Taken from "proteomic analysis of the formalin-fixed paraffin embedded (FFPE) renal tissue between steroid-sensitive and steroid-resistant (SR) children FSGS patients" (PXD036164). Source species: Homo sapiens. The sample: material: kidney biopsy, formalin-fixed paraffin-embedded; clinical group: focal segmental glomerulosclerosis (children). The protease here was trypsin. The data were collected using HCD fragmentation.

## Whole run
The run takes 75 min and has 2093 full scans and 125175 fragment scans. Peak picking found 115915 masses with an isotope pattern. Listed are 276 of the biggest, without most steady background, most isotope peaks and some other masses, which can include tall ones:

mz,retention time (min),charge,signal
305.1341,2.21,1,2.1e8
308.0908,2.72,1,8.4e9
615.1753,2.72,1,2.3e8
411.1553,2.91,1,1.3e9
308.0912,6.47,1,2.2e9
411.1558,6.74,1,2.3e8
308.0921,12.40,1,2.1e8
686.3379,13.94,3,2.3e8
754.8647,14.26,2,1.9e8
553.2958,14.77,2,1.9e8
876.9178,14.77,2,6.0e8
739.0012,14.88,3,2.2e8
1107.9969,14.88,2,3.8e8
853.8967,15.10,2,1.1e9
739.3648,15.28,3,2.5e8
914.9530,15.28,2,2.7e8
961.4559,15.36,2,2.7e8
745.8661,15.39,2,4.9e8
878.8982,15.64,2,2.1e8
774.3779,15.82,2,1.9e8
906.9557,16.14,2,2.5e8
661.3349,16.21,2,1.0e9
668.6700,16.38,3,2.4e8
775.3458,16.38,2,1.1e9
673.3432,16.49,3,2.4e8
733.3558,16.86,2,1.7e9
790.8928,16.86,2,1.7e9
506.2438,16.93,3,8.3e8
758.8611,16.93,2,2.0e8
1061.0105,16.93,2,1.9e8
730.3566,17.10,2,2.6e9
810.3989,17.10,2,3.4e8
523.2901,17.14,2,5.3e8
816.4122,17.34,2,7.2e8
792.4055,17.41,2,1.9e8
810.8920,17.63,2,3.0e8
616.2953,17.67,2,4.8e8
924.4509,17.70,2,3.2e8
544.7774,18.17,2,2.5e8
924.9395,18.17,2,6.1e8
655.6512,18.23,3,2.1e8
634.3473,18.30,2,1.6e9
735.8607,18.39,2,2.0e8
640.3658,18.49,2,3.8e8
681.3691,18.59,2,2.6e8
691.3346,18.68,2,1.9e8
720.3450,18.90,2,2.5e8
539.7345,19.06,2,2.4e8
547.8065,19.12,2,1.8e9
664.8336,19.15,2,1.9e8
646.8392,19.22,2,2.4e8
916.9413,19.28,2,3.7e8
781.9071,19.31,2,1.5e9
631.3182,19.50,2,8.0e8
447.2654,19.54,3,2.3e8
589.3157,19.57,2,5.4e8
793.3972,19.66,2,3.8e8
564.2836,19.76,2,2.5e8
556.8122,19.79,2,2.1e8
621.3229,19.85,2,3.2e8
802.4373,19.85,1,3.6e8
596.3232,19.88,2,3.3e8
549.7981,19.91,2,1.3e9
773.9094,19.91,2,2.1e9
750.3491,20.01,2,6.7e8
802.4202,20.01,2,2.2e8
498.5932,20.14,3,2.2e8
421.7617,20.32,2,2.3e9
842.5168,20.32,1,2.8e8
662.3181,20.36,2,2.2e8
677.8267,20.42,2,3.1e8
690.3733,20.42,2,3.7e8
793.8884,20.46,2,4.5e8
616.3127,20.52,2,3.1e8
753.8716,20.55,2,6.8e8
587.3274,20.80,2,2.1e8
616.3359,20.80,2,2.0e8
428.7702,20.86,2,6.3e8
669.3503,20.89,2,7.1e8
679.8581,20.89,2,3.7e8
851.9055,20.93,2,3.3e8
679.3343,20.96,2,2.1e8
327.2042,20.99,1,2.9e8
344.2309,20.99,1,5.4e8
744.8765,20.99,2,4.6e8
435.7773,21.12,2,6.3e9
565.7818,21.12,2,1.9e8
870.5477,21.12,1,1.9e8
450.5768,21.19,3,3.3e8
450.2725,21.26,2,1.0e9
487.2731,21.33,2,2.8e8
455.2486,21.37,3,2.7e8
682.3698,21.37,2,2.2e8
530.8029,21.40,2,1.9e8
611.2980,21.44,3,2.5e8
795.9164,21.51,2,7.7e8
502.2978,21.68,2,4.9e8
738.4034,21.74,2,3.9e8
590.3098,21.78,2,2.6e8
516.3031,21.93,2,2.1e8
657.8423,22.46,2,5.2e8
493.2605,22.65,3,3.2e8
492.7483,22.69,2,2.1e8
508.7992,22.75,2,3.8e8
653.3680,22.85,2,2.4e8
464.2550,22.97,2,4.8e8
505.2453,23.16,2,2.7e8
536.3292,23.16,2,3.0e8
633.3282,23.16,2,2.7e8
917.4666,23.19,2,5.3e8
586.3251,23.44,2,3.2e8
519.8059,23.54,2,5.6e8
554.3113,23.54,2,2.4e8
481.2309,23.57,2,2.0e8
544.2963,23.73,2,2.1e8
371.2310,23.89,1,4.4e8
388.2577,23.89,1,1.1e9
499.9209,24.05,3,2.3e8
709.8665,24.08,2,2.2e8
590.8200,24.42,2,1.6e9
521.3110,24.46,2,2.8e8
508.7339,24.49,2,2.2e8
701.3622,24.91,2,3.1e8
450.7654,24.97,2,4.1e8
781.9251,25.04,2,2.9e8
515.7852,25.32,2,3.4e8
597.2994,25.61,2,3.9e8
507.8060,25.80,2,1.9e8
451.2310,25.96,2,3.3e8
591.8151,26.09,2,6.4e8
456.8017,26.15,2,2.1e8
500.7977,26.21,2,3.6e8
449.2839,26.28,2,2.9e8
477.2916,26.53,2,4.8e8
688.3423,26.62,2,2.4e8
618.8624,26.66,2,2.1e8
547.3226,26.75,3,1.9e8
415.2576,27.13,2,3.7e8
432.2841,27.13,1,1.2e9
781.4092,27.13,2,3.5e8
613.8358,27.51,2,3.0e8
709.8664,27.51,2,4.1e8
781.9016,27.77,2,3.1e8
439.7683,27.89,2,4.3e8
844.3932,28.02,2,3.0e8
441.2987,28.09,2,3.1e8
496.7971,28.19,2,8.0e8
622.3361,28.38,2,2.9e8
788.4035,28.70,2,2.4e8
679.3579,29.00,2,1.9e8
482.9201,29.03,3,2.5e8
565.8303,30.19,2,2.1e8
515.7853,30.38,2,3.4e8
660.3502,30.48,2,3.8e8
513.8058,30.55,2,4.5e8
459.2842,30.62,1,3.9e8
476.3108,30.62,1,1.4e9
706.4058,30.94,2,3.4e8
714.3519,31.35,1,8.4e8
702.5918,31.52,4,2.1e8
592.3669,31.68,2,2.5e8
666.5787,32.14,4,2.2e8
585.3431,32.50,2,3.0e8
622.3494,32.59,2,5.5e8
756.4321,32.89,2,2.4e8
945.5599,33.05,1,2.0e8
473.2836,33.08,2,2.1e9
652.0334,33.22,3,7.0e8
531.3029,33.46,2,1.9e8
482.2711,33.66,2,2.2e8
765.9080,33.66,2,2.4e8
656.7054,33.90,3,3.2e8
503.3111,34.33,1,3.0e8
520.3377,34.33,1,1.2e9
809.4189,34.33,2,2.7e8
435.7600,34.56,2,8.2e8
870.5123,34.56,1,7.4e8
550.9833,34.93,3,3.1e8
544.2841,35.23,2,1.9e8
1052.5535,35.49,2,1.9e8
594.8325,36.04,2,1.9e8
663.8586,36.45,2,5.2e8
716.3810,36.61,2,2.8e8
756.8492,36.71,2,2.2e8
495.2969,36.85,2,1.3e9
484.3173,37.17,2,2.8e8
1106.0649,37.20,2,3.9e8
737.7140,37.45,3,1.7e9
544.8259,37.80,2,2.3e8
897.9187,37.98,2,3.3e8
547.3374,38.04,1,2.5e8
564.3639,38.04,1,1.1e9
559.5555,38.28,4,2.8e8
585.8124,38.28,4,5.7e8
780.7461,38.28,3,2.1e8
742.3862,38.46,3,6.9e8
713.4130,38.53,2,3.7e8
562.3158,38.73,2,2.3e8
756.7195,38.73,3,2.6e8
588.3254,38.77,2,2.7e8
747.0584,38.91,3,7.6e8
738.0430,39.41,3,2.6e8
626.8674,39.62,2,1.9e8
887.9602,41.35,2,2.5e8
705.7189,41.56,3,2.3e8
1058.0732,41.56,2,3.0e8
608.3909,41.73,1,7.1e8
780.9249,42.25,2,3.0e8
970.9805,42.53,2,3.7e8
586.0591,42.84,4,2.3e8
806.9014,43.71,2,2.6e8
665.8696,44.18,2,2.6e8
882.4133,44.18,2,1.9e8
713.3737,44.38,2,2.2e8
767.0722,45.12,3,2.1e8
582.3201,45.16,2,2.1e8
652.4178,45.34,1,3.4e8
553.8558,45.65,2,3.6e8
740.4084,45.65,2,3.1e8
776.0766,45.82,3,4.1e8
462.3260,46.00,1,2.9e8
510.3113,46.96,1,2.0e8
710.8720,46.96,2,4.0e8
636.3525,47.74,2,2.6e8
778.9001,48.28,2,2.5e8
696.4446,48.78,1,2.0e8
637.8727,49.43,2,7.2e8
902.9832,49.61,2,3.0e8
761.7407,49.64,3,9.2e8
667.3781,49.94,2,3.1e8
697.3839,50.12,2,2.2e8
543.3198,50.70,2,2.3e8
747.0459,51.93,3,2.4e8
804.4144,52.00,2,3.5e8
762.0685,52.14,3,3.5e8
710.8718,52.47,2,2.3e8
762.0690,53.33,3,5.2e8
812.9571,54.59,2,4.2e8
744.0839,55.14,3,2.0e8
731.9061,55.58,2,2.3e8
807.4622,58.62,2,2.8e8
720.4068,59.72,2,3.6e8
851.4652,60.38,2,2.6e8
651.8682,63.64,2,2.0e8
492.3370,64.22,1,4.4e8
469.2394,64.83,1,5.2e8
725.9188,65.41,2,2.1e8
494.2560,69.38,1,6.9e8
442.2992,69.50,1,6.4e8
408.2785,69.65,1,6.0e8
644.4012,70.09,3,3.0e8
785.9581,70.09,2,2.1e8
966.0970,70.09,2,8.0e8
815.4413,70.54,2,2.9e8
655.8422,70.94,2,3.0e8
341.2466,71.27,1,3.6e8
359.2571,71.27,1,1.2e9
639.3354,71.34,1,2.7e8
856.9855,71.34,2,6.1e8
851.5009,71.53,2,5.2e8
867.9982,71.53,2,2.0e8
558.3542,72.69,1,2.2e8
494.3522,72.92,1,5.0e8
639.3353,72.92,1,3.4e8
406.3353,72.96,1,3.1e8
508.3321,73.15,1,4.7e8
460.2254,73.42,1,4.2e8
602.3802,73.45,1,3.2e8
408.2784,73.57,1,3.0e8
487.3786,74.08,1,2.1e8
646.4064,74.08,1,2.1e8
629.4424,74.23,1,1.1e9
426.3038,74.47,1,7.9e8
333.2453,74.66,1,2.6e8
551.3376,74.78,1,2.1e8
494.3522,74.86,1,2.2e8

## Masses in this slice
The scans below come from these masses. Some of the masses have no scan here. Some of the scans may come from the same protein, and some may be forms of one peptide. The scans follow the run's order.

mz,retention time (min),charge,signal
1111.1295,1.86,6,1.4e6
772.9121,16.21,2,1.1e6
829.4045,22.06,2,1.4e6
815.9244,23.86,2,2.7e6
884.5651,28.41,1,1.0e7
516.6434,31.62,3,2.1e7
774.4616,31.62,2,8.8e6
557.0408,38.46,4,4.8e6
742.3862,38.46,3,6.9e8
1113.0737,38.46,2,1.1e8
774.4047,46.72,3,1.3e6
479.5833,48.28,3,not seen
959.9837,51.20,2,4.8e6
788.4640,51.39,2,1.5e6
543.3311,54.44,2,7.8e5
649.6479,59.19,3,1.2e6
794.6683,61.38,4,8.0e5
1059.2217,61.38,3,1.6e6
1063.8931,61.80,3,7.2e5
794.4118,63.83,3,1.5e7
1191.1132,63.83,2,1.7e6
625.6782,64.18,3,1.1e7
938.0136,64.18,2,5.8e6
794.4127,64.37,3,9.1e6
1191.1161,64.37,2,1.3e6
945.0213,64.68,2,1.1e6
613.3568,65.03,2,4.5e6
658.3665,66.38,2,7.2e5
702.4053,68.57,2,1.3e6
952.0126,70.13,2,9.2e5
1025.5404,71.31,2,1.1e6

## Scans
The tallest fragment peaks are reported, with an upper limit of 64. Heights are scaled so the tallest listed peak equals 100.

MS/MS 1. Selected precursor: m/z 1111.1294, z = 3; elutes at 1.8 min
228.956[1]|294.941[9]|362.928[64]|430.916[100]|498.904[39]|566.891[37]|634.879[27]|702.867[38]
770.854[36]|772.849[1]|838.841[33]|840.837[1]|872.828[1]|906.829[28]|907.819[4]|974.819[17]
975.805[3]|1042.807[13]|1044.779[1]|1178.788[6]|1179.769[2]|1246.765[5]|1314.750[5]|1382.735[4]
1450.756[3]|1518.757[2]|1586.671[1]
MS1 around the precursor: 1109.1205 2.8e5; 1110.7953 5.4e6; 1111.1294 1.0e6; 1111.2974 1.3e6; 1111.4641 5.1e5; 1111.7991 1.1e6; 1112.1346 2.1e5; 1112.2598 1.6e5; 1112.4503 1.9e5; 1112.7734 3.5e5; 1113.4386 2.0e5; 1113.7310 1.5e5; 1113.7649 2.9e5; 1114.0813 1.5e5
Interpreted peaks: no assignments
First choice: no reliable match

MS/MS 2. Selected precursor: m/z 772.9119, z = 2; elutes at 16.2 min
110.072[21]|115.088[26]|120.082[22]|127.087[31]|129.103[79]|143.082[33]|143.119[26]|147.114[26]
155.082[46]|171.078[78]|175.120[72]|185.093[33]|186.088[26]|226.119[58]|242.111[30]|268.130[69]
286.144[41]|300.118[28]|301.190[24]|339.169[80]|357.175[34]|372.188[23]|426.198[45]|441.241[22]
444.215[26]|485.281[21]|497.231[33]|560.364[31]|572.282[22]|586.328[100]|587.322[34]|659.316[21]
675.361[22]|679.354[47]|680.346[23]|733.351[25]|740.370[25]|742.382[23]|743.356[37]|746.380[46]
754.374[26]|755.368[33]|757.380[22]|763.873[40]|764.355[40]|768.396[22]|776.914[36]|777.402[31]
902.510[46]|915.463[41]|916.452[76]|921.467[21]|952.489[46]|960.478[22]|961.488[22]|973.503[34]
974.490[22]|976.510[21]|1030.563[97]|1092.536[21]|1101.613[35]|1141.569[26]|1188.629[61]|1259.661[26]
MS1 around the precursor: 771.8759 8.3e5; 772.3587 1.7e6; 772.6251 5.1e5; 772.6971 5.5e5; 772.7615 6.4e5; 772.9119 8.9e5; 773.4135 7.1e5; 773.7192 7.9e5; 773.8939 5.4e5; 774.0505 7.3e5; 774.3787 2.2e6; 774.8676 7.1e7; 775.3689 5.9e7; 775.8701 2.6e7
Interpreted peaks: 175.12: y1; 1030.56: y10; 1101.61: y11; 1188.63: y12; 1259.66: y13; 286.14: b3; 357.18: b4; 444.22: b5; 268.13: b3-18; 339.17: b4-18; 426.20: b5-18; 497.23: b6-18; 754.37: b8-18; 755.37: b8-17
First choice: E(me)AAASAKEAGEAAKAR [40%]

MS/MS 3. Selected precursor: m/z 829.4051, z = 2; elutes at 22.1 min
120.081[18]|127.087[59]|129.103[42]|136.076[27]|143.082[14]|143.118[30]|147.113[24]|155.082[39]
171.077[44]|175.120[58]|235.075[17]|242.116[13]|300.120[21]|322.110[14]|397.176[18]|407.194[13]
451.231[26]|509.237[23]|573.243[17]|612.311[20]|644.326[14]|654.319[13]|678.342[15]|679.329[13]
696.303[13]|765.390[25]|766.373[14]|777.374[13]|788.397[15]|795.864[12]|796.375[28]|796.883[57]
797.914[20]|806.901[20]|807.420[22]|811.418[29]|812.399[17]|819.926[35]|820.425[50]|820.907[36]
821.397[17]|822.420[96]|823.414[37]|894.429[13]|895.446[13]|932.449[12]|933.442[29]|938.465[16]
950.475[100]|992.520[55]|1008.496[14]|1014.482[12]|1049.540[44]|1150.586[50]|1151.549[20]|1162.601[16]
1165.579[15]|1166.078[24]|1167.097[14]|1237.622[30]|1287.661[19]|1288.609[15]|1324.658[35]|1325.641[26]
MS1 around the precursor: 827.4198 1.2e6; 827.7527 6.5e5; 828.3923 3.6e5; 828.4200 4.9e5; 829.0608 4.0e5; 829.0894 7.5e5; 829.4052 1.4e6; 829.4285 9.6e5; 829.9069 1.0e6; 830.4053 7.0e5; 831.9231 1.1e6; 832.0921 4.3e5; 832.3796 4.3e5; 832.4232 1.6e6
Interpreted peaks: 175.12: y1; 451.23: y3; 765.39: y6; 822.42: y7; 950.48: y8; 1049.54: y9; 1150.59: y10; 1237.62: y11; 1324.66: y12; 932.45: y8-18; 933.44: y8-17; 654.32: y12-17^2; 644.33: b7-64; 322.11: int. SM(ox)S; 120.08: immonium F
First choice: VSM(ox)SSTVQGSNIFER [99%]

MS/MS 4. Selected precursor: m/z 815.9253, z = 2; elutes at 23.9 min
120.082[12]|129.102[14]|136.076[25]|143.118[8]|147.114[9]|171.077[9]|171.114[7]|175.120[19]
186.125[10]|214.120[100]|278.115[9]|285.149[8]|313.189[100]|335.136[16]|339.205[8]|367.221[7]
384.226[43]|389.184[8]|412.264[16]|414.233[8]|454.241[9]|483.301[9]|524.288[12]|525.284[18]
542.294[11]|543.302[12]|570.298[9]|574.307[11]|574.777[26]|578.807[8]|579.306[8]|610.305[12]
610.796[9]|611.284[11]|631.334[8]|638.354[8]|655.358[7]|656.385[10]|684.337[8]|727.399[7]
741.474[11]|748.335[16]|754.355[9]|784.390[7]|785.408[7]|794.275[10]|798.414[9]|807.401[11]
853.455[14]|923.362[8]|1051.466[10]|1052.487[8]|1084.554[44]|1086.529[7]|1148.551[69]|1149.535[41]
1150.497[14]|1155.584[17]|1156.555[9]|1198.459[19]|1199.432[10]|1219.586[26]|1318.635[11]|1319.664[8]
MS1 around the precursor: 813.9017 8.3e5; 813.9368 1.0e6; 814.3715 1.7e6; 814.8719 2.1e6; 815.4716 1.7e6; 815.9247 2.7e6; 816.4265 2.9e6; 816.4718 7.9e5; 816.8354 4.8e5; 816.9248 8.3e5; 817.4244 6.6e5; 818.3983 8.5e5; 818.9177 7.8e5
Interpreted peaks: 147.11: y1; 748.34: y6; 1148.55: y10; 574.78: y10^2; 1219.59: y11; 214.12: b2; 313.19: b3; 129.10: y1-18; 684.34: y6-64; 1084.55: y10-64; 1155.58: y11-64; 186.13: a2; 807.40: precursor-17^2; 143.12: int. VA-28; 171.11: int. VA; 384.23: int. NVVA; 120.08: immonium F
First choice: VNVVAPGFVHTDM(ox)TK [90%]

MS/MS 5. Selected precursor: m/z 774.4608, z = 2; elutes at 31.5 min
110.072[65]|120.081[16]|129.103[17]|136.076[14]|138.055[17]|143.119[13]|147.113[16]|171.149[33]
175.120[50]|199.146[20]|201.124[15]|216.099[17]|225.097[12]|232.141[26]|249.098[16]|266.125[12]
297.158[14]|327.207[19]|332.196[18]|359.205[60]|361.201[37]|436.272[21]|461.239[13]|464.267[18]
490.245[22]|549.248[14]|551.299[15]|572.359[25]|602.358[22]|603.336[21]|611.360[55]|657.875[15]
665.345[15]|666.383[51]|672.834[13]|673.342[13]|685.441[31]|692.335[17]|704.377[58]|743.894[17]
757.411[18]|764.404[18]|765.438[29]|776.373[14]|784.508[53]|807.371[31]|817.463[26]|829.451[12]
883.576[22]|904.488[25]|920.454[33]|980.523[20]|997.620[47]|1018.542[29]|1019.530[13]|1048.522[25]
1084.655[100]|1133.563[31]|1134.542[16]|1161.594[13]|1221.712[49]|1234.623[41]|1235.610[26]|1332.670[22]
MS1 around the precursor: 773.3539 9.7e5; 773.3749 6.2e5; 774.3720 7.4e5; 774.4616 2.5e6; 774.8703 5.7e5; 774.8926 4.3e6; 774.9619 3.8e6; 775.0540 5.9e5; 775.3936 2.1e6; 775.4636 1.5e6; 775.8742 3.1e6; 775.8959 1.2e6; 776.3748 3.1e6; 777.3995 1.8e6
Interpreted peaks: 175.12: y1; 232.14: y2; 572.36: y5; 685.44: y6; 784.51: y7; 883.58: y8; 997.62: y9; 1084.66: y10; 1221.71: y11; 611.36: y11^2; 199.15: b2; 327.21: b3; 464.27: b4; 551.30: b5; 665.35: b6; 764.40: b7; 602.36: b11^2; 666.38: y12-18^2; 171.15: a2; 436.27: a4; 266.13: int. QH; 110.07: immonium H
First choice: VVQHSNVVINLIGR [99%]
Probably co-isolated: VSQTDNSITLEWR/2 at m/z 774.90, with 361.20: y2; 490.25: y3; 704.38: y5; 817.46: y6; 1018.54: y8; 1133.56: y9

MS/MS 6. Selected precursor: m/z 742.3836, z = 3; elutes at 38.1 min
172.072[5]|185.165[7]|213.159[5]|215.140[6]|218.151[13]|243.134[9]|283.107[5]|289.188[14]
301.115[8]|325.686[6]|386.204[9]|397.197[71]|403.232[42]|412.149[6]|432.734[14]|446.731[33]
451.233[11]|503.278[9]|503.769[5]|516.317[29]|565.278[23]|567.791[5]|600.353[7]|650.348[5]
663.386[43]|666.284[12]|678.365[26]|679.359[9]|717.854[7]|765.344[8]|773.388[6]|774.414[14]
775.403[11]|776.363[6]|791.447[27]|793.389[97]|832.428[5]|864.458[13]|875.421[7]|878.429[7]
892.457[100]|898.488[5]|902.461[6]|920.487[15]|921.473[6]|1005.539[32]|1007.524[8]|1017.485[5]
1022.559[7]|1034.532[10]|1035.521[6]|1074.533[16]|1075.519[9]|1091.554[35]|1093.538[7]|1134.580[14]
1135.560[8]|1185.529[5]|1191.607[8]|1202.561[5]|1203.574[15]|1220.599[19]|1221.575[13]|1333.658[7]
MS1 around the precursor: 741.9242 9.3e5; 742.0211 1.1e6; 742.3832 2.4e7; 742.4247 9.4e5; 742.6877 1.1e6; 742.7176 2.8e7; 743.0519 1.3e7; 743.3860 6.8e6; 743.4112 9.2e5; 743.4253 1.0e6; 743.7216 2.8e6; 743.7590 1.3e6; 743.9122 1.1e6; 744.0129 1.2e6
Interpreted peaks: 218.15: y2; 289.19: y3; 403.23: y4; 516.32: y5; 663.39: y6; 791.45: y7; 920.49: y8; 1034.53: y9; 1091.55: y10; 1220.60: y11; 793.39: b7; 397.20: b7^2; 892.46: b8; 446.73: b8^2; 1005.54: b9; 503.28: b9^2; 1134.58: b10; 567.79: b10^2; 1191.61: b11; 717.85: b13^2; 386.20: y4-17; 774.41: y7-17; 1074.53: y10-17; 1203.57: y11-17; 776.36: b7-17; 864.46: a8; 172.07: int. GN; 185.17: int. VL-28; 213.16: int. VL; 215.14: int. IE-28; 243.13: int. IE; 283.11: int. EGN-18; 301.12: int. EGN
First choice: LGEHNIEVLEGNEQFINAAK [99%]

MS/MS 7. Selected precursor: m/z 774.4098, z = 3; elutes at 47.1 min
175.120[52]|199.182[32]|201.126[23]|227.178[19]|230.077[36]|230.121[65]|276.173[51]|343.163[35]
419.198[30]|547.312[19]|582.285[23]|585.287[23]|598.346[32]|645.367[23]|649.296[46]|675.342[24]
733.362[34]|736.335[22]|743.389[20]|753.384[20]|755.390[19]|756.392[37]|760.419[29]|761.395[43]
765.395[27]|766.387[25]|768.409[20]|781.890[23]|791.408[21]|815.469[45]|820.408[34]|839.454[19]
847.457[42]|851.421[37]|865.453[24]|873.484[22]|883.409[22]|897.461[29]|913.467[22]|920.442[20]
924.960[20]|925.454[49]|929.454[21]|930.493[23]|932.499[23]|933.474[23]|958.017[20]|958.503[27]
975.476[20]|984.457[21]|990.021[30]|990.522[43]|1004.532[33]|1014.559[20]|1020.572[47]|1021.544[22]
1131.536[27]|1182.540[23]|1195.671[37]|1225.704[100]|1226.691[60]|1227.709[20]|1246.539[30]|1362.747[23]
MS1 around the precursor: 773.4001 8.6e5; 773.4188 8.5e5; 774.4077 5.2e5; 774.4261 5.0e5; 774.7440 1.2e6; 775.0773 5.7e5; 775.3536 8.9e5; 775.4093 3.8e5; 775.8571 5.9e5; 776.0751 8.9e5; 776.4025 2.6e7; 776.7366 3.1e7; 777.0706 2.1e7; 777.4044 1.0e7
Interpreted peaks: 175.12: y1; 1225.70: y12; 1362.75: y13; 755.39: y14^2; 847.46: y16^2; 932.50: y18^2; 990.02: y19^2; 230.08: b2; 343.16: b3; 958.02: y19-64^2; 768.41: precursor-18^3; 990.52: y19^2 13C
First choice: NDLDAVALM(ox)HPDGSAVVVVLNR [90%]

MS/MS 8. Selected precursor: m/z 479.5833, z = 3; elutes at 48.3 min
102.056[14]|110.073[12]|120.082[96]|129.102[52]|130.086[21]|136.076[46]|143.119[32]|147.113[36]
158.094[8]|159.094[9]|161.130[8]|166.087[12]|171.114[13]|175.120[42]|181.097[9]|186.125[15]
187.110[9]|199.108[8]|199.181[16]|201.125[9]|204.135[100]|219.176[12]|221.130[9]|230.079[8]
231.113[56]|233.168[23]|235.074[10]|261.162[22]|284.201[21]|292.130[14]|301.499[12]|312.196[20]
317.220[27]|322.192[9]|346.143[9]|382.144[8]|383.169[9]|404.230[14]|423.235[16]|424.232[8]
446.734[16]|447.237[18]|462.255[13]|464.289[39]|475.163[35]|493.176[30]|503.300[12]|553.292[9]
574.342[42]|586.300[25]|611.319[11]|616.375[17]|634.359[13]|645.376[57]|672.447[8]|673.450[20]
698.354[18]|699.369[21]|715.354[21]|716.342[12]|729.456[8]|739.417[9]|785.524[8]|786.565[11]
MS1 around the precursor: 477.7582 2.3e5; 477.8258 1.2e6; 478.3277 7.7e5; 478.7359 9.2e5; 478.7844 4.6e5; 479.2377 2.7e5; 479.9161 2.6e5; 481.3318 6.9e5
Interpreted peaks: 175.12: y1; 322.19: y2; 423.24: y3; 586.30: y4; 715.35: y5; 261.16: b2; 424.23: b3; 158.09: y1-17; 233.17: a2; 102.06: immonium E; 120.08: immonium F; 136.08: immonium Y
First choice: LFYQVAEYTFR [99%]

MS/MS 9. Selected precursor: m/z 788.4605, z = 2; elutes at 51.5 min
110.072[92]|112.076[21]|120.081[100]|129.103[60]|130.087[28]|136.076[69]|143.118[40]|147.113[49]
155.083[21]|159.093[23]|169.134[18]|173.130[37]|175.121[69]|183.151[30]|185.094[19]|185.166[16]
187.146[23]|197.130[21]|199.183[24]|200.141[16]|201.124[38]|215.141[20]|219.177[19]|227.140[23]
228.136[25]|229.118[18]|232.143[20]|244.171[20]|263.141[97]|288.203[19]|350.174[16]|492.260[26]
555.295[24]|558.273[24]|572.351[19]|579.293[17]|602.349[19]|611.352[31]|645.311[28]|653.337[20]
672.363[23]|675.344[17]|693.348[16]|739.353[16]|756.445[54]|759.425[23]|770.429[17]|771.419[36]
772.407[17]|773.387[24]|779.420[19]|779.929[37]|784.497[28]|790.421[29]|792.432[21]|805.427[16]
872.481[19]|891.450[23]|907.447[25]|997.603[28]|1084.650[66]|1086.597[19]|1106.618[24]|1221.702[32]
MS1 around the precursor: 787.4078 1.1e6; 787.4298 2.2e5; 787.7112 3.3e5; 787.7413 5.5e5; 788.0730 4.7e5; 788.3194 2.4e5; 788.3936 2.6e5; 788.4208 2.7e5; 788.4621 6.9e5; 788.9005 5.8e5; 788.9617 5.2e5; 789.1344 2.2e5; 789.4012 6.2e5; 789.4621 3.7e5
Compared with scan 5, this peptide measures about 28.00 Da heavier. The peaks in common include scan 5's y1, y2, y5, y7, y9, y10, y11 and y11^2. Shifted by that mass: that scan's b2 to 227.14, b4 to 492.26, b5 to 579.29.
Interpreted peaks: 175.12: y1; 232.14: y2; 572.35: y5; 784.50: y7; 997.60: y9; 1084.65: y10; 1221.70: y11; 611.35: y11^2; 227.14: b2; 492.26: b4; 579.29: b5; 602.35: y11-18^2; 779.93: precursor-17^2; 110.07: immonium H
First choice: (fo)-VVQHSNVVINLIGR [75%]

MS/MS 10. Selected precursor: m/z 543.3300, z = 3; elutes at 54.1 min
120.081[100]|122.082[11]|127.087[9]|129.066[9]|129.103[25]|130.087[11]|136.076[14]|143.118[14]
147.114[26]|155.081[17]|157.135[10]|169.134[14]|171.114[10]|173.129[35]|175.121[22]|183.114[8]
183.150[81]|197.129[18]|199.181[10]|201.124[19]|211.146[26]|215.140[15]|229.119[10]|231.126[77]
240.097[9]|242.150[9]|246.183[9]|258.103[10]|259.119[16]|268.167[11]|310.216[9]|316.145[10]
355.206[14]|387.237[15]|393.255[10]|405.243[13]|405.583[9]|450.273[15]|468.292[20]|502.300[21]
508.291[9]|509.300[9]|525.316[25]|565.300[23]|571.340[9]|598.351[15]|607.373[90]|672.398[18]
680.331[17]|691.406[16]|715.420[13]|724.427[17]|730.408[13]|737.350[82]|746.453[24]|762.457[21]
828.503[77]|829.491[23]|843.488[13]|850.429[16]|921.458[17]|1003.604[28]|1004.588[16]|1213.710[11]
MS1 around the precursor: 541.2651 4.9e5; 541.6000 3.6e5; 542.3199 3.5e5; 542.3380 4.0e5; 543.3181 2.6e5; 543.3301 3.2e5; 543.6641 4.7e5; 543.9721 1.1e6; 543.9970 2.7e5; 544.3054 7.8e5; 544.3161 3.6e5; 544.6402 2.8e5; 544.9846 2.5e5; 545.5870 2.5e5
Interpreted peaks: 147.11: y1; 246.18: y2; 746.45: y6; 1003.60: y9; 502.30: y9^2; 1213.71: y11; 607.37: y11^2; 129.10: y1-18; 130.09: y1-17; 672.40: y5-17; 268.17: int. GPI; 120.08: immonium F
First choice: FGPIPLGSLGWK(me2)TVK [35%]

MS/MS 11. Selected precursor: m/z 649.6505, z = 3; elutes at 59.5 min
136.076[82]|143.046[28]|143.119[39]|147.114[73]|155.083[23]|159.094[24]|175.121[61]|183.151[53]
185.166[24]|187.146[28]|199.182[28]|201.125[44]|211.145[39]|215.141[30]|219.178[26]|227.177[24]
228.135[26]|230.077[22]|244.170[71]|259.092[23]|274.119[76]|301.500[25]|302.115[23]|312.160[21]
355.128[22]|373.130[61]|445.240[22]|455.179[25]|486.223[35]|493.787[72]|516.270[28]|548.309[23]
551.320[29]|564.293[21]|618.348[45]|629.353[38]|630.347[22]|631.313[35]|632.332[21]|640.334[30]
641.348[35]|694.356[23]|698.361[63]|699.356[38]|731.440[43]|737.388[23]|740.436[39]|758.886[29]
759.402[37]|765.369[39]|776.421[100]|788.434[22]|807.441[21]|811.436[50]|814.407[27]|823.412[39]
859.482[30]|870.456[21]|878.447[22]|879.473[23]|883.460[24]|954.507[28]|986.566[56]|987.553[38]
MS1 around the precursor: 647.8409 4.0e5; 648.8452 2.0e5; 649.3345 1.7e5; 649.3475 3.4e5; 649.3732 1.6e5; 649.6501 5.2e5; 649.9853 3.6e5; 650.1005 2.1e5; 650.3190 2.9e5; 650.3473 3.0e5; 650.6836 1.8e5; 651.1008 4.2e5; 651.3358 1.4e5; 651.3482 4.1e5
Interpreted peaks: 147.11: y1; 883.46: y7; 758.89: y12^2; 823.41: y13^2; 302.12: b2; 699.36: y11-18^2; 814.41: y13-18^2; 274.12: a2; 159.09: immonium W
First choice: DWETK(me2)NFDFEDVFVK [35%]

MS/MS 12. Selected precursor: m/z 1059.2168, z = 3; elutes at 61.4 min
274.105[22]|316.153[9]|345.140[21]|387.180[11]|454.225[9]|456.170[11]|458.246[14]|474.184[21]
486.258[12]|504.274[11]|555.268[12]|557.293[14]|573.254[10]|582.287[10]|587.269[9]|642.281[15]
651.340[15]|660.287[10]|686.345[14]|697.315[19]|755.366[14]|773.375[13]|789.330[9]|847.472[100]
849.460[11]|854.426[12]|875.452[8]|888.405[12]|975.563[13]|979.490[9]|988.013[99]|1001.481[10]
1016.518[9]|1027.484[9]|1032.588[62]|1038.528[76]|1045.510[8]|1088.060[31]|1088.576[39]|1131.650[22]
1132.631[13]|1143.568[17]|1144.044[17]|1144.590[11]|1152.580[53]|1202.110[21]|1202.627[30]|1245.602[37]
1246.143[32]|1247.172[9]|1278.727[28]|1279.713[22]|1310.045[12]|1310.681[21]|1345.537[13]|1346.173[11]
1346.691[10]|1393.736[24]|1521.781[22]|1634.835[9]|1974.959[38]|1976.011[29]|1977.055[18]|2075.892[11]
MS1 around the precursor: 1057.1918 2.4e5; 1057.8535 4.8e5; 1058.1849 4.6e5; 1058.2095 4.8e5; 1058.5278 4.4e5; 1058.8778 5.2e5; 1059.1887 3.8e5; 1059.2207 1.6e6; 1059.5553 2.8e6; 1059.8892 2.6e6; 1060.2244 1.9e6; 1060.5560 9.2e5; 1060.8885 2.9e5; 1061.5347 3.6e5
Interpreted peaks: 504.27: y4; 651.34: y5; 847.47: y7; 975.56: y8; 1032.59: y9; 1131.65: y10; 1278.73: y11; 1393.74: y12; 1521.78: y13; 988.01: y17^2; 1038.53: y18^2; 1088.06: y19^2; 1152.58: y20^2; 1202.11: y21^2; 486.26: b5; 557.29: b6; 686.35: b7; 773.38: b8; 1001.48: b10; 979.49: y17-17^2; 755.37: b8-18; 854.43: b9-18; 274.11: int. SGE; 345.14: int. SGEA; 582.29: int. PENLQ; 697.32: int. PENLQD
First choice: IVSGEAESVEVTPENLQDFVGKPVFTVER [99%]

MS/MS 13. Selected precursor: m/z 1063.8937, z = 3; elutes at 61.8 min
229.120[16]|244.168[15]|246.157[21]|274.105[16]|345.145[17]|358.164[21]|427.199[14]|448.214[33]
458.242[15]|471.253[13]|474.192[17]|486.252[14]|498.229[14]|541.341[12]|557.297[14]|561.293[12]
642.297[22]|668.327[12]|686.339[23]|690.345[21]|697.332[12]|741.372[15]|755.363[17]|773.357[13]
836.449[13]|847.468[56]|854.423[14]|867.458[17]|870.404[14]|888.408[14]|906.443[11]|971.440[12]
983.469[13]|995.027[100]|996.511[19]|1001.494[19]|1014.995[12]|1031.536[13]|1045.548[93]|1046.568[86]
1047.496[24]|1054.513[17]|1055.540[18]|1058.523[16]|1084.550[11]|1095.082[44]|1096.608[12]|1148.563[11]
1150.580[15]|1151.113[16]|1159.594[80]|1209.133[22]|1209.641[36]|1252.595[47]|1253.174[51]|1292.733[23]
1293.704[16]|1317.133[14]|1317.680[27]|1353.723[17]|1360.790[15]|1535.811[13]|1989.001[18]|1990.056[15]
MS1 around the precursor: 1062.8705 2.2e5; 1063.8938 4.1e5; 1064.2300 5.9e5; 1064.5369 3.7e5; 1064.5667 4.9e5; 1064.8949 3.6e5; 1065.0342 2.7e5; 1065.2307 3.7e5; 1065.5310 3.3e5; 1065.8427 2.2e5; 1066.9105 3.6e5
Interpreted peaks: 847.47: y7; 1292.73: y11; 1535.81: y13; 995.03: y17^2; 1045.55: y18^2; 1095.08: y19^2; 1159.59: y20^2; 1209.13: y21^2; 486.25: b5; 557.30: b6; 686.34: b7; 773.36: b8; 1001.49: b10; 1150.58: y20-18^2; 1151.11: y20-17^2; 668.33: b7-18; 755.36: b8-18; 854.42: b9-18; 983.47: b10-18; 274.11: int. SGE; 1209.64: y21^2 13C
First choice: IVSGEAESVEVTPENLQDFVGK(me)PVFTVER [35%]

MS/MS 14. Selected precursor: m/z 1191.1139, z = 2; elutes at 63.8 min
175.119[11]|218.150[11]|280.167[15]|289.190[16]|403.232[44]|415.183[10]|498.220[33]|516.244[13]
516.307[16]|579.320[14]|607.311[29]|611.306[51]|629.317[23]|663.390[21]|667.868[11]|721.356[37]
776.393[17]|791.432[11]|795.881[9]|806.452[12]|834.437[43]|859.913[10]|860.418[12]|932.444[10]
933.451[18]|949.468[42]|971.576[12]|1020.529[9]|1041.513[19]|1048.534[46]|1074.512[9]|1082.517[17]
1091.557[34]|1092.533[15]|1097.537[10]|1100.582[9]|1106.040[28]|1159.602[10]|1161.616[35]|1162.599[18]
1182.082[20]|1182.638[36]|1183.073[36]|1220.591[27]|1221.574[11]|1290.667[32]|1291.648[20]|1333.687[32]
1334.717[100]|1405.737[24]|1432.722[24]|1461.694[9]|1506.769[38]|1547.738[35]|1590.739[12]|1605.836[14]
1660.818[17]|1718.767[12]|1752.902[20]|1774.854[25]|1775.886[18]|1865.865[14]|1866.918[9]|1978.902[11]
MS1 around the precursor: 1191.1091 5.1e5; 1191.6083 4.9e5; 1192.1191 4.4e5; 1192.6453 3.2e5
Relative to scan 6, this peptide measures about 156.08 Da heavier. Recurring here: scan 6's y2, y3, y4, y5, y6, y7, y10 and y11. Shifted by that mass, divided by the ion's charge: that scan's b7 to 949.47 (b8 here), b8 to 1048.53 (b9 here), b9 to 1161.62 (b10 here), b10 to 1290.67 (b11 here), b13^2 to 795.88 (b14^2 here).
Interpreted peaks: 218.15: y2; 289.19: y3; 403.23: y4; 516.31: y5; 663.39: y6; 791.43: y7; 1091.56: y10; 1220.59: y11; 1333.69: y12; 1432.72: y13; 949.47: b8; 1048.53: b9; 1161.62: b10; 1290.67: b11; 795.88: b14^2; 859.91: b15^2; 1865.87: b16; 933.45: b16^2; 1082.52: b19^2; 1074.51: y10-17; 932.44: b8-17; 1182.08: precursor-18^2; 860.42: b15^2 13C
First choice: RLGEHNIEVLEGNEQFINAAK [90%]

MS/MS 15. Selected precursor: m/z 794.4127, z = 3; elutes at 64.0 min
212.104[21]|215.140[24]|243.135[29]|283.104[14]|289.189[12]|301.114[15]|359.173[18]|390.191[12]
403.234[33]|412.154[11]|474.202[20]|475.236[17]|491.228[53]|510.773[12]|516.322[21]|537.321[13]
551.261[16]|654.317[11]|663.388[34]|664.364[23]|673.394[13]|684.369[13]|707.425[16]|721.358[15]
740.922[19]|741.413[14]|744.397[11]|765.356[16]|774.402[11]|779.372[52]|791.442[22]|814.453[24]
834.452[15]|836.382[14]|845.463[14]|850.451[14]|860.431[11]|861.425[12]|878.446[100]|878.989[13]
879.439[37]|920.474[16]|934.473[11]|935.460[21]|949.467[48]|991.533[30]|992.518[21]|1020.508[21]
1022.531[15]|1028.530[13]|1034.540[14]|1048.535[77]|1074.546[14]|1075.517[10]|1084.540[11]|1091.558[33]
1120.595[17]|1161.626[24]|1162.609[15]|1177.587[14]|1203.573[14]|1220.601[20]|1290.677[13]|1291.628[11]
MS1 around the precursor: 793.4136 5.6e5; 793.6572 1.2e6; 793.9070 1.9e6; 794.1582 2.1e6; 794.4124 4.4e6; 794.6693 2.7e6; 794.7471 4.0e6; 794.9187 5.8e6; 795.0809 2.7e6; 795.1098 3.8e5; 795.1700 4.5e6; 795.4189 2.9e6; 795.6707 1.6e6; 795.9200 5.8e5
Same neutral mass as scan 14, in a different charge state and at about the same time. Recurring here: that scan's b10, b11, y3, y4, y6, y7, y10 and y11.
Interpreted peaks: 289.19: y3; 403.23: y4; 516.32: y5; 663.39: y6; 791.44: y7; 920.47: y8; 1034.54: y9; 1091.56: y10; 1220.60: y11; 949.47: b8; 1048.54: b9; 1161.63: b10; 1290.68: b11; 774.40: y7-17; 1074.55: y10-17; 1203.57: y11-17; 283.10: int. EGN-18; 301.11: int. EGN
First choice: RLGEHNIEVLEGNEQFINAAK [90%]

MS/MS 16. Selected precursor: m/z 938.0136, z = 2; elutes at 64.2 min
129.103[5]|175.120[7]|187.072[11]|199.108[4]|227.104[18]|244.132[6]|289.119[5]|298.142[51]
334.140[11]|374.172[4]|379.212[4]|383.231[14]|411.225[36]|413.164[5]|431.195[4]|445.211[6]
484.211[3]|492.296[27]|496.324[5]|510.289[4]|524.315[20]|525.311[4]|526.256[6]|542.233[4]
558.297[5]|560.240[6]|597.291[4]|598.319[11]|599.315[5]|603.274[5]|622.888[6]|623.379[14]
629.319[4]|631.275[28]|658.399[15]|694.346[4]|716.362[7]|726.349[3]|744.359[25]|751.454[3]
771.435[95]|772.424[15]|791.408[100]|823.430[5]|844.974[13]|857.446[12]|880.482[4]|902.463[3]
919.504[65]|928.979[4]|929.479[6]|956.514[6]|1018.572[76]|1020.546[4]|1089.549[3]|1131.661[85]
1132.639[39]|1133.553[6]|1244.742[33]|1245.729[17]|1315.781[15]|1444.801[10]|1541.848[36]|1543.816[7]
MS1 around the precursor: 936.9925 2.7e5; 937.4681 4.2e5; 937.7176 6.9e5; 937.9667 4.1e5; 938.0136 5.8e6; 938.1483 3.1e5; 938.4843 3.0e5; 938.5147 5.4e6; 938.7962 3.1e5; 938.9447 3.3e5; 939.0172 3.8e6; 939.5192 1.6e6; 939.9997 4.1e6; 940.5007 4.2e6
Interpreted peaks: 175.12: y1; 379.21: y3; 492.30: y4; 694.35: y6; 791.41: y7; 919.50: y8; 1018.57: y9; 1131.66: y10; 1244.74: y11; 1315.78: y12; 658.40: y12^2; 771.44: y14^2; 844.97: y15^2; 187.07: b2; 334.14: b3; 431.20: b4; 560.24: b5; 631.28: b6; 744.36: b7; 857.45: b8; 956.51: b9; 542.23: b5-18; 726.35: b7-18; 716.36: a7; 199.11: int. PE-28; 227.10: int. PE; 298.14: int. PEA; 374.17: int. FPE; 411.23: int. PEAI; 445.21: int. AFPE; 623.38: int. PEAIIV
First choice: DAFPEAIIVKPSDIFGR [99%]

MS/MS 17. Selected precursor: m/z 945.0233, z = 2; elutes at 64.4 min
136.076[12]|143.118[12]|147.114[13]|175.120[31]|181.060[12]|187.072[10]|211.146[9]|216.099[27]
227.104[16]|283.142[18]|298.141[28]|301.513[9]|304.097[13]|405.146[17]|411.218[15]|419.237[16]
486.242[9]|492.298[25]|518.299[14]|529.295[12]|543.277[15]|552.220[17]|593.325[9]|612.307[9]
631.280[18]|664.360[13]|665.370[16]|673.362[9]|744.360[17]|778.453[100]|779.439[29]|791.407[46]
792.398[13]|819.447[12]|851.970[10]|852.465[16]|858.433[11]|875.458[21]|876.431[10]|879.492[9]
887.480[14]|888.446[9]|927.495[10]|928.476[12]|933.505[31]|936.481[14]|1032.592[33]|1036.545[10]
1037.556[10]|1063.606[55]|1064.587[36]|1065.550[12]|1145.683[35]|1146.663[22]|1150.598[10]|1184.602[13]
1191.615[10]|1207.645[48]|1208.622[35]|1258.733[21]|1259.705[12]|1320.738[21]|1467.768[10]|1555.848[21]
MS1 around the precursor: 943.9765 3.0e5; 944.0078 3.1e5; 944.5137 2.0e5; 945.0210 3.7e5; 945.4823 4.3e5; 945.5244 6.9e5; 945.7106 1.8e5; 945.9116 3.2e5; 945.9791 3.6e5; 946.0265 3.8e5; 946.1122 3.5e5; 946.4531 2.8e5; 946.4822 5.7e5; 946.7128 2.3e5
Against scan 16, this peptide measures about 14.02 Da heavier. The peaks in common include scan 16's b2, b6, b7, y1, y4 and y7. Moved by the same mass, divided by the ion's charge: scan 16's y8 to 933.51, y9 to 1032.59, y10 to 1145.68, y14^2 to 778.45, y15^2 to 851.97.
Interpreted peaks: 175.12: y1; 492.30: y4; 791.41: y7; 933.51: y8; 1032.59: y9; 1145.68: y10; 1258.73: y11; 778.45: y14^2; 851.97: y15^2; 187.07: b2; 631.28: b6; 744.36: b7; 936.48: precursor-17^2; 298.14: int. PEA; 852.47: y15^2 13C
First choice: DAFPEAIIVK(me)PSDIFGR [90%]

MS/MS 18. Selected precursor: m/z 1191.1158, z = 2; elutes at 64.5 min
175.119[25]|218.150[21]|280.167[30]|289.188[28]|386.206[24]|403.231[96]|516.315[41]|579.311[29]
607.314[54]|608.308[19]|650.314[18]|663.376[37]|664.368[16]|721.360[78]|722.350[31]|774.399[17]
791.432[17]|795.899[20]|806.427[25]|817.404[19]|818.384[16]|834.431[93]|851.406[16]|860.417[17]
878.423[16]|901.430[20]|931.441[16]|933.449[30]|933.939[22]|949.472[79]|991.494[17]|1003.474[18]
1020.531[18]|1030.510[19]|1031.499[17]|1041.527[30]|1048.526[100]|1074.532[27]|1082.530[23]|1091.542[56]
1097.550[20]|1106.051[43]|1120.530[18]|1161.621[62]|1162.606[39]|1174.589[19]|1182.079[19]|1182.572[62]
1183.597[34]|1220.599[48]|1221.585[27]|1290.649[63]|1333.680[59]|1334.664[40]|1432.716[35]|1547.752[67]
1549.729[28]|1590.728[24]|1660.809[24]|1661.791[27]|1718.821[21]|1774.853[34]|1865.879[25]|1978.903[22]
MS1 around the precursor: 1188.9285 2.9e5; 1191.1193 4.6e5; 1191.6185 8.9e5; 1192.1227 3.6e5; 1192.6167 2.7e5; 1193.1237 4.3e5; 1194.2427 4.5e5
Same neutral mass as scan 15, at another charge. Shared peaks include scan 15's b11, y3, y4, y5, y6, y7, y10 and y11.
Interpreted peaks: 218.15: y2; 289.19: y3; 403.23: y4; 516.32: y5; 663.38: y6; 791.43: y7; 1091.54: y10; 1220.60: y11; 1333.68: y12; 1432.72: y13; 949.47: b8; 1048.53: b9; 1161.62: b10; 1290.65: b11; 795.90: b14^2; 1718.82: b15; 1865.88: b16; 933.45: b16^2; 1082.53: b19^2; 386.21: y4-17; 774.40: y7-17; 1074.53: y10-17; 1031.50: b9-17; 722.35: b13-18^2; 851.41: b15-17^2; 1182.08: precursor-18^2; 1182.57: precursor-17^2
First choice: RLGEHNIEVLEGNEQFINAAK [90%]

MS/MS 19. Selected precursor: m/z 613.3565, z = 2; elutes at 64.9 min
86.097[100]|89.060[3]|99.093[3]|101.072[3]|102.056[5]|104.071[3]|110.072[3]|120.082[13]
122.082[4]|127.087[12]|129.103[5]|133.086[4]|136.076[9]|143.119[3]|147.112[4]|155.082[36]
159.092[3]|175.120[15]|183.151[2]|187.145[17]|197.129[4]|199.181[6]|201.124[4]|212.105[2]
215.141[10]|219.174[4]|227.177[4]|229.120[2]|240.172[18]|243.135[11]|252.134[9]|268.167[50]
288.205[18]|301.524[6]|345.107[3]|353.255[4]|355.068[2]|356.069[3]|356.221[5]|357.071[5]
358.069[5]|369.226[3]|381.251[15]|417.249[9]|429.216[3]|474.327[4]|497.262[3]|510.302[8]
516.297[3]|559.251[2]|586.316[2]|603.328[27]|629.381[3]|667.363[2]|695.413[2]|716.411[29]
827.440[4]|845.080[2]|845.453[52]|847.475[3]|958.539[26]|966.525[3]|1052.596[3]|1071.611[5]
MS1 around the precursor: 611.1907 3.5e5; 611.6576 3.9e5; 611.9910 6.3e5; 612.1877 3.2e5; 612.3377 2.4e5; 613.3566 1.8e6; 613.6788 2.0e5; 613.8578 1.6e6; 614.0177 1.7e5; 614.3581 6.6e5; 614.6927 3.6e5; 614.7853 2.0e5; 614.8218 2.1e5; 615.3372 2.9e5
Interpreted peaks: 175.12: y1; 516.30: y5; 629.38: y6; 716.41: y7; 845.45: y8; 958.54: y9; 1071.61: y10; 155.08: b2; 268.17: b3; 381.25: b4; 510.30: b5; 827.44: y8-18; 127.09: a2; 240.17: a3; 353.26: a4; 201.12: int. SL; 86.10: immonium L/I; 102.06: immonium E
First choice: GPLLESLGGRAR [90%]

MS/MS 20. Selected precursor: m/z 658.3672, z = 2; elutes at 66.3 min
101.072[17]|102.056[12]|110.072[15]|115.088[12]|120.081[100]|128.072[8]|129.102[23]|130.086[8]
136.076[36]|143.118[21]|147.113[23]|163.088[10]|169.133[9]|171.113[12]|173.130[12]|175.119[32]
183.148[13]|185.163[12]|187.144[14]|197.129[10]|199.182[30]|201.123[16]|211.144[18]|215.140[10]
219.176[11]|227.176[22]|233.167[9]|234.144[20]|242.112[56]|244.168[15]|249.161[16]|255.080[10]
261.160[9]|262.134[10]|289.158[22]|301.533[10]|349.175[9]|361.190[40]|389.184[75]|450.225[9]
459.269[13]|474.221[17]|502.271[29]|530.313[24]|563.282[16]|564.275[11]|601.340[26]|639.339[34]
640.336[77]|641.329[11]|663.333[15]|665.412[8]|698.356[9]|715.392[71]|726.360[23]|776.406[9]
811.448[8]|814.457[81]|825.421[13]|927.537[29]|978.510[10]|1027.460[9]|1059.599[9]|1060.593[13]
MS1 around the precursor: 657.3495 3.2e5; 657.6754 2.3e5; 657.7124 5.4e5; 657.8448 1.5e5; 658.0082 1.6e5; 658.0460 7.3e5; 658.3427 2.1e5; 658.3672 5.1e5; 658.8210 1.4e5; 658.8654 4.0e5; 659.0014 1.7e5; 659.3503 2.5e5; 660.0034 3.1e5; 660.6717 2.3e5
Interpreted peaks: 175.12: y1; 289.16: y2; 459.27: y4; 530.31: y5; 715.39: y7; 814.46: y8; 927.54: y9; 128.07: b1; 242.11: b2; 389.18: b3; 502.27: b4; 601.34: b5; 698.36: b6-17; 361.19: a3; 143.12: int. GI-28; 171.11: int. GI; 233.17: int. FL-28; 261.16: int. FL; 120.08: immonium F
First choice: (fo)-VNFLVNAAGINR [90%]

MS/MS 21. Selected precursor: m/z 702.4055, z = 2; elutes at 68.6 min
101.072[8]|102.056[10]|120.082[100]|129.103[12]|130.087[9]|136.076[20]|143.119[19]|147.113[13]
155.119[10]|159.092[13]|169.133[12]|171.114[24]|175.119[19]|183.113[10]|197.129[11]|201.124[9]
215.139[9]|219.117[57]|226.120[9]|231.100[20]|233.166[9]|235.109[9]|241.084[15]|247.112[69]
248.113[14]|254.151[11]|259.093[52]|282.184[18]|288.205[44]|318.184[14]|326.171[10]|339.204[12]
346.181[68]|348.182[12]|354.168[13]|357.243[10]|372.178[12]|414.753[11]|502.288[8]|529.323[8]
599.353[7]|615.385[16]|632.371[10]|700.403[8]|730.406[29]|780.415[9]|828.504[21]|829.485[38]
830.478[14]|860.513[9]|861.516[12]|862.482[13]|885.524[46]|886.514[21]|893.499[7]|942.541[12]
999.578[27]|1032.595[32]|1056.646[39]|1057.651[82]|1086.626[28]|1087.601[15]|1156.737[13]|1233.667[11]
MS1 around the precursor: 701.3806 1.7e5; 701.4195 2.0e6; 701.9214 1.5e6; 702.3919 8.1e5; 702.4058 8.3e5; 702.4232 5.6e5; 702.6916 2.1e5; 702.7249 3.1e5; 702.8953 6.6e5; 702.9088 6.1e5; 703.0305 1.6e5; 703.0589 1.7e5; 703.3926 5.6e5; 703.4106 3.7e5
Interpreted peaks: 175.12: y1; 288.21: y2; 615.39: y5; 730.41: y6; 829.49: y7; 999.58: y9; 1086.63: y10; 1233.67: y11; 171.11: b2; 318.18: b3; 143.12: a2; 120.08: immonium F
First choice: VAFSGLVDIVDIR [99%]

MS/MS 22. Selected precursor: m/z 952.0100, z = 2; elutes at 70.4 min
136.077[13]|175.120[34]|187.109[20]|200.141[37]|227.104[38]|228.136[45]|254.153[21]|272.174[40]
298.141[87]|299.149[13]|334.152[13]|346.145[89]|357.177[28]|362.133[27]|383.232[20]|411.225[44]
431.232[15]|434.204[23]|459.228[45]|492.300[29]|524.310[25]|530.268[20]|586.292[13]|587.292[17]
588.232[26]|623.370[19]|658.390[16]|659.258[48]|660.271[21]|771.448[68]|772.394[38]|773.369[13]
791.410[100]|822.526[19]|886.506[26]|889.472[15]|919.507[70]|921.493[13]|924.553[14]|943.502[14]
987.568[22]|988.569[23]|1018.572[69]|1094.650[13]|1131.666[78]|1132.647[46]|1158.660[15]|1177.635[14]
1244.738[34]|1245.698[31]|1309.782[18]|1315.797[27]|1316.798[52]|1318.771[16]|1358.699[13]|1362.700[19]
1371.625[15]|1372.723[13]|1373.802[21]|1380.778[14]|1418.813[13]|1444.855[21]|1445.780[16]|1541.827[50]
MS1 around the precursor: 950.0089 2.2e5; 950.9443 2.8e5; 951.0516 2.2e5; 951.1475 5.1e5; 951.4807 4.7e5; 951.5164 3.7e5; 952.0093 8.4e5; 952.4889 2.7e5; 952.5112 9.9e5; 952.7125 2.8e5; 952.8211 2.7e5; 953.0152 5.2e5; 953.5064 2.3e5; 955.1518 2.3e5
Against scan 16, the neutral mass is about 27.99 Da heavier. Recurring here: that scan's y7, y8, y9, y10, y11, y12, y12^2 and y14^2. Moved by the same mass: that scan's b3 to 362.13, b5 to 588.23, b6 to 659.26.
Interpreted peaks: 175.12: y1; 492.30: y4; 791.41: y7; 919.51: y8; 1018.57: y9; 1131.67: y10; 1244.74: y11; 1315.80: y12; 658.39: y12^2; 771.45: y14^2; 362.13: b3; 588.23: b5; 659.26: b6; 943.50: precursor-17^2; 298.14: int. PEA; 411.23: int. PEAI; 524.31: int. PEAII
First choice: (fo)-DAFPEAIIVKPSDIFGR [75%]

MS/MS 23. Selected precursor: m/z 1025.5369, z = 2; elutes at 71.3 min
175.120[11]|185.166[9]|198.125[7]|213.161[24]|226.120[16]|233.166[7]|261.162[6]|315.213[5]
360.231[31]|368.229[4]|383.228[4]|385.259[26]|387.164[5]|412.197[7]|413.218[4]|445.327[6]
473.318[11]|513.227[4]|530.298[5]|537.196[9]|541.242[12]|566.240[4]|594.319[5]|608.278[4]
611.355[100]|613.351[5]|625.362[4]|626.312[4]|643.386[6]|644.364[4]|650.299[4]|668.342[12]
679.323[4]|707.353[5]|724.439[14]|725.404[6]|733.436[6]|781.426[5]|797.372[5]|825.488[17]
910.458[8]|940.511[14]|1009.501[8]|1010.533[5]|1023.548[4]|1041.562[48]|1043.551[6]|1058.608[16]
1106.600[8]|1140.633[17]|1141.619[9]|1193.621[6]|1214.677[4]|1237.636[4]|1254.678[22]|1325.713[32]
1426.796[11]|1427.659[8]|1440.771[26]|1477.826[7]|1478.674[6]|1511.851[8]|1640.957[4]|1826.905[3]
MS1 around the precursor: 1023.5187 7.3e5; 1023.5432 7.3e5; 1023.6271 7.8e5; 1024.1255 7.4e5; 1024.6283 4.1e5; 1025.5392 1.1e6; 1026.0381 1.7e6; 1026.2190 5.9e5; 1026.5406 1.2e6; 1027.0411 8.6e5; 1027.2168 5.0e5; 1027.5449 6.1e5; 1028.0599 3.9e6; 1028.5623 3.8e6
Interpreted peaks: 175.12: y1; 385.26: y3; 611.36: y5; 724.44: y6; 825.49: y7; 940.51: y8; 1041.56: y9; 1140.63: y10; 1254.68: y11; 1325.71: y12; 213.16: b2; 360.23: b3; 473.32: b4; 1009.50: b9; 368.23: y3-17; 1023.55: y9-18; 910.46: y16-18^2; 707.35: b6-18; 185.17: a2; 233.17: int. LF-28; 261.16: int. LF
First choice: VLFIC(triox)TANVTDTIPEPLR [90%]

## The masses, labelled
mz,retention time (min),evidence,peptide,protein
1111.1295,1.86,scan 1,no label,-
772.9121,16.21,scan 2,E(me)AAASAKEAGEAAKAR (only a guess),"CC2D1B, if the peptide is right"
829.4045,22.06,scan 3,VSM(ox)SSTVQGSNIFER,SDC4
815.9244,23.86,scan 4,VNVVAPGFVHTDM(ox)TK,CBR4
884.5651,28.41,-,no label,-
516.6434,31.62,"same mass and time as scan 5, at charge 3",VVQHSNVVINLIGR,NDUFA9
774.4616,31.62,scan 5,VVQHSNVVINLIGR,NDUFA9
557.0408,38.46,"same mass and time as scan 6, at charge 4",LGEHNIEVLEGNEQFINAAK,PRSS1 (or a close relative)
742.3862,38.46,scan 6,LGEHNIEVLEGNEQFINAAK,PRSS1 (or a close relative)
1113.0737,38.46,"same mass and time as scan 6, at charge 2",LGEHNIEVLEGNEQFINAAK,PRSS1 (or a close relative)
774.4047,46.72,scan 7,NDLDAVALM(ox)HPDGSAVVVVLNR,GBA1
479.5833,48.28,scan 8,LFYQVAEYTFR,RENBP
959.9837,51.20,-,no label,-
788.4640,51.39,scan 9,(fo)-VVQHSNVVINLIGR (uncertain),"NDUFA9, if the peptide is right"
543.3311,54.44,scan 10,FGPIPLGSLGWK(me2)TVK (only a guess),"NDUFA9, if the peptide is right"
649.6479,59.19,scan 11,DWETK(me2)NFDFEDVFVK (only a guess),"NDUFA9, if the peptide is right"
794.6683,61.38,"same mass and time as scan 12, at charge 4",IVSGEAESVEVTPENLQDFVGKPVFTVER,LONP1
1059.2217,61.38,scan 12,IVSGEAESVEVTPENLQDFVGKPVFTVER,LONP1
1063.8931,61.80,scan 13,IVSGEAESVEVTPENLQDFVGK(me)PVFTVER (only a guess),"LONP1, if the peptide is right"
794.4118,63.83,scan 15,RLGEHNIEVLEGNEQFINAAK,PRSS1 (or a close relative)
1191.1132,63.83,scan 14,RLGEHNIEVLEGNEQFINAAK,PRSS1 (or a close relative)
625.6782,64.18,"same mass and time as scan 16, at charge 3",DAFPEAIIVKPSDIFGR,NDUFA9
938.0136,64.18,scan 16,DAFPEAIIVKPSDIFGR,NDUFA9
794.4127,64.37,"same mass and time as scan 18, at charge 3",RLGEHNIEVLEGNEQFINAAK,PRSS1 (or a close relative)
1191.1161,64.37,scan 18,RLGEHNIEVLEGNEQFINAAK,PRSS1 (or a close relative)
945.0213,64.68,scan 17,DAFPEAIIVK(me)PSDIFGR,NDUFA9
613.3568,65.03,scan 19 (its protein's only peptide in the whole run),GPLLESLGGRAR,SPEG (rests on one peptide)
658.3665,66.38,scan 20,(fo)-VNFLVNAAGINR,CBR4
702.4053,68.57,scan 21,VAFSGLVDIVDIR,ACOT4
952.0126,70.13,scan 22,(fo)-DAFPEAIIVKPSDIFGR (uncertain),"NDUFA9, if the peptide is right"
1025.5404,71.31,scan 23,VLFIC(triox)TANVTDTIPEPLR,LONP1

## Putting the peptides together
- Scans 4 and 20: 2 peptides of 3-oxoacyl-[acyl-carrier-protein] reductase (CBR4, Q8N4T8). These scans cover residues 77-88 and 173-187 of its 237 residues.
- Scans 5, 16 and 17: 2 peptides of NADH dehydrogenase [ubiquinone] 1 alpha subcomplex subunit 9, mitochondrial (NDUFA9, Q16795). These scans cover residues 119-132 and 193-209 of its 377 residues. Scans 9, 10, 11 and 22 may belong here too.
- Scans 6, 14, 15 and 18: 2 peptides of Serine protease 1 (PRSS1, P07477). These scans cover residues 72-92 of its 247 residues. Each could also come from a close relative.
- Scans 12 and 23: 2 peptides of Lon protease homolog, mitochondrial (LONP1, P36776). These scans cover residues 633-650 and 727-755 of its 959 residues. Scan 13 may belong here too.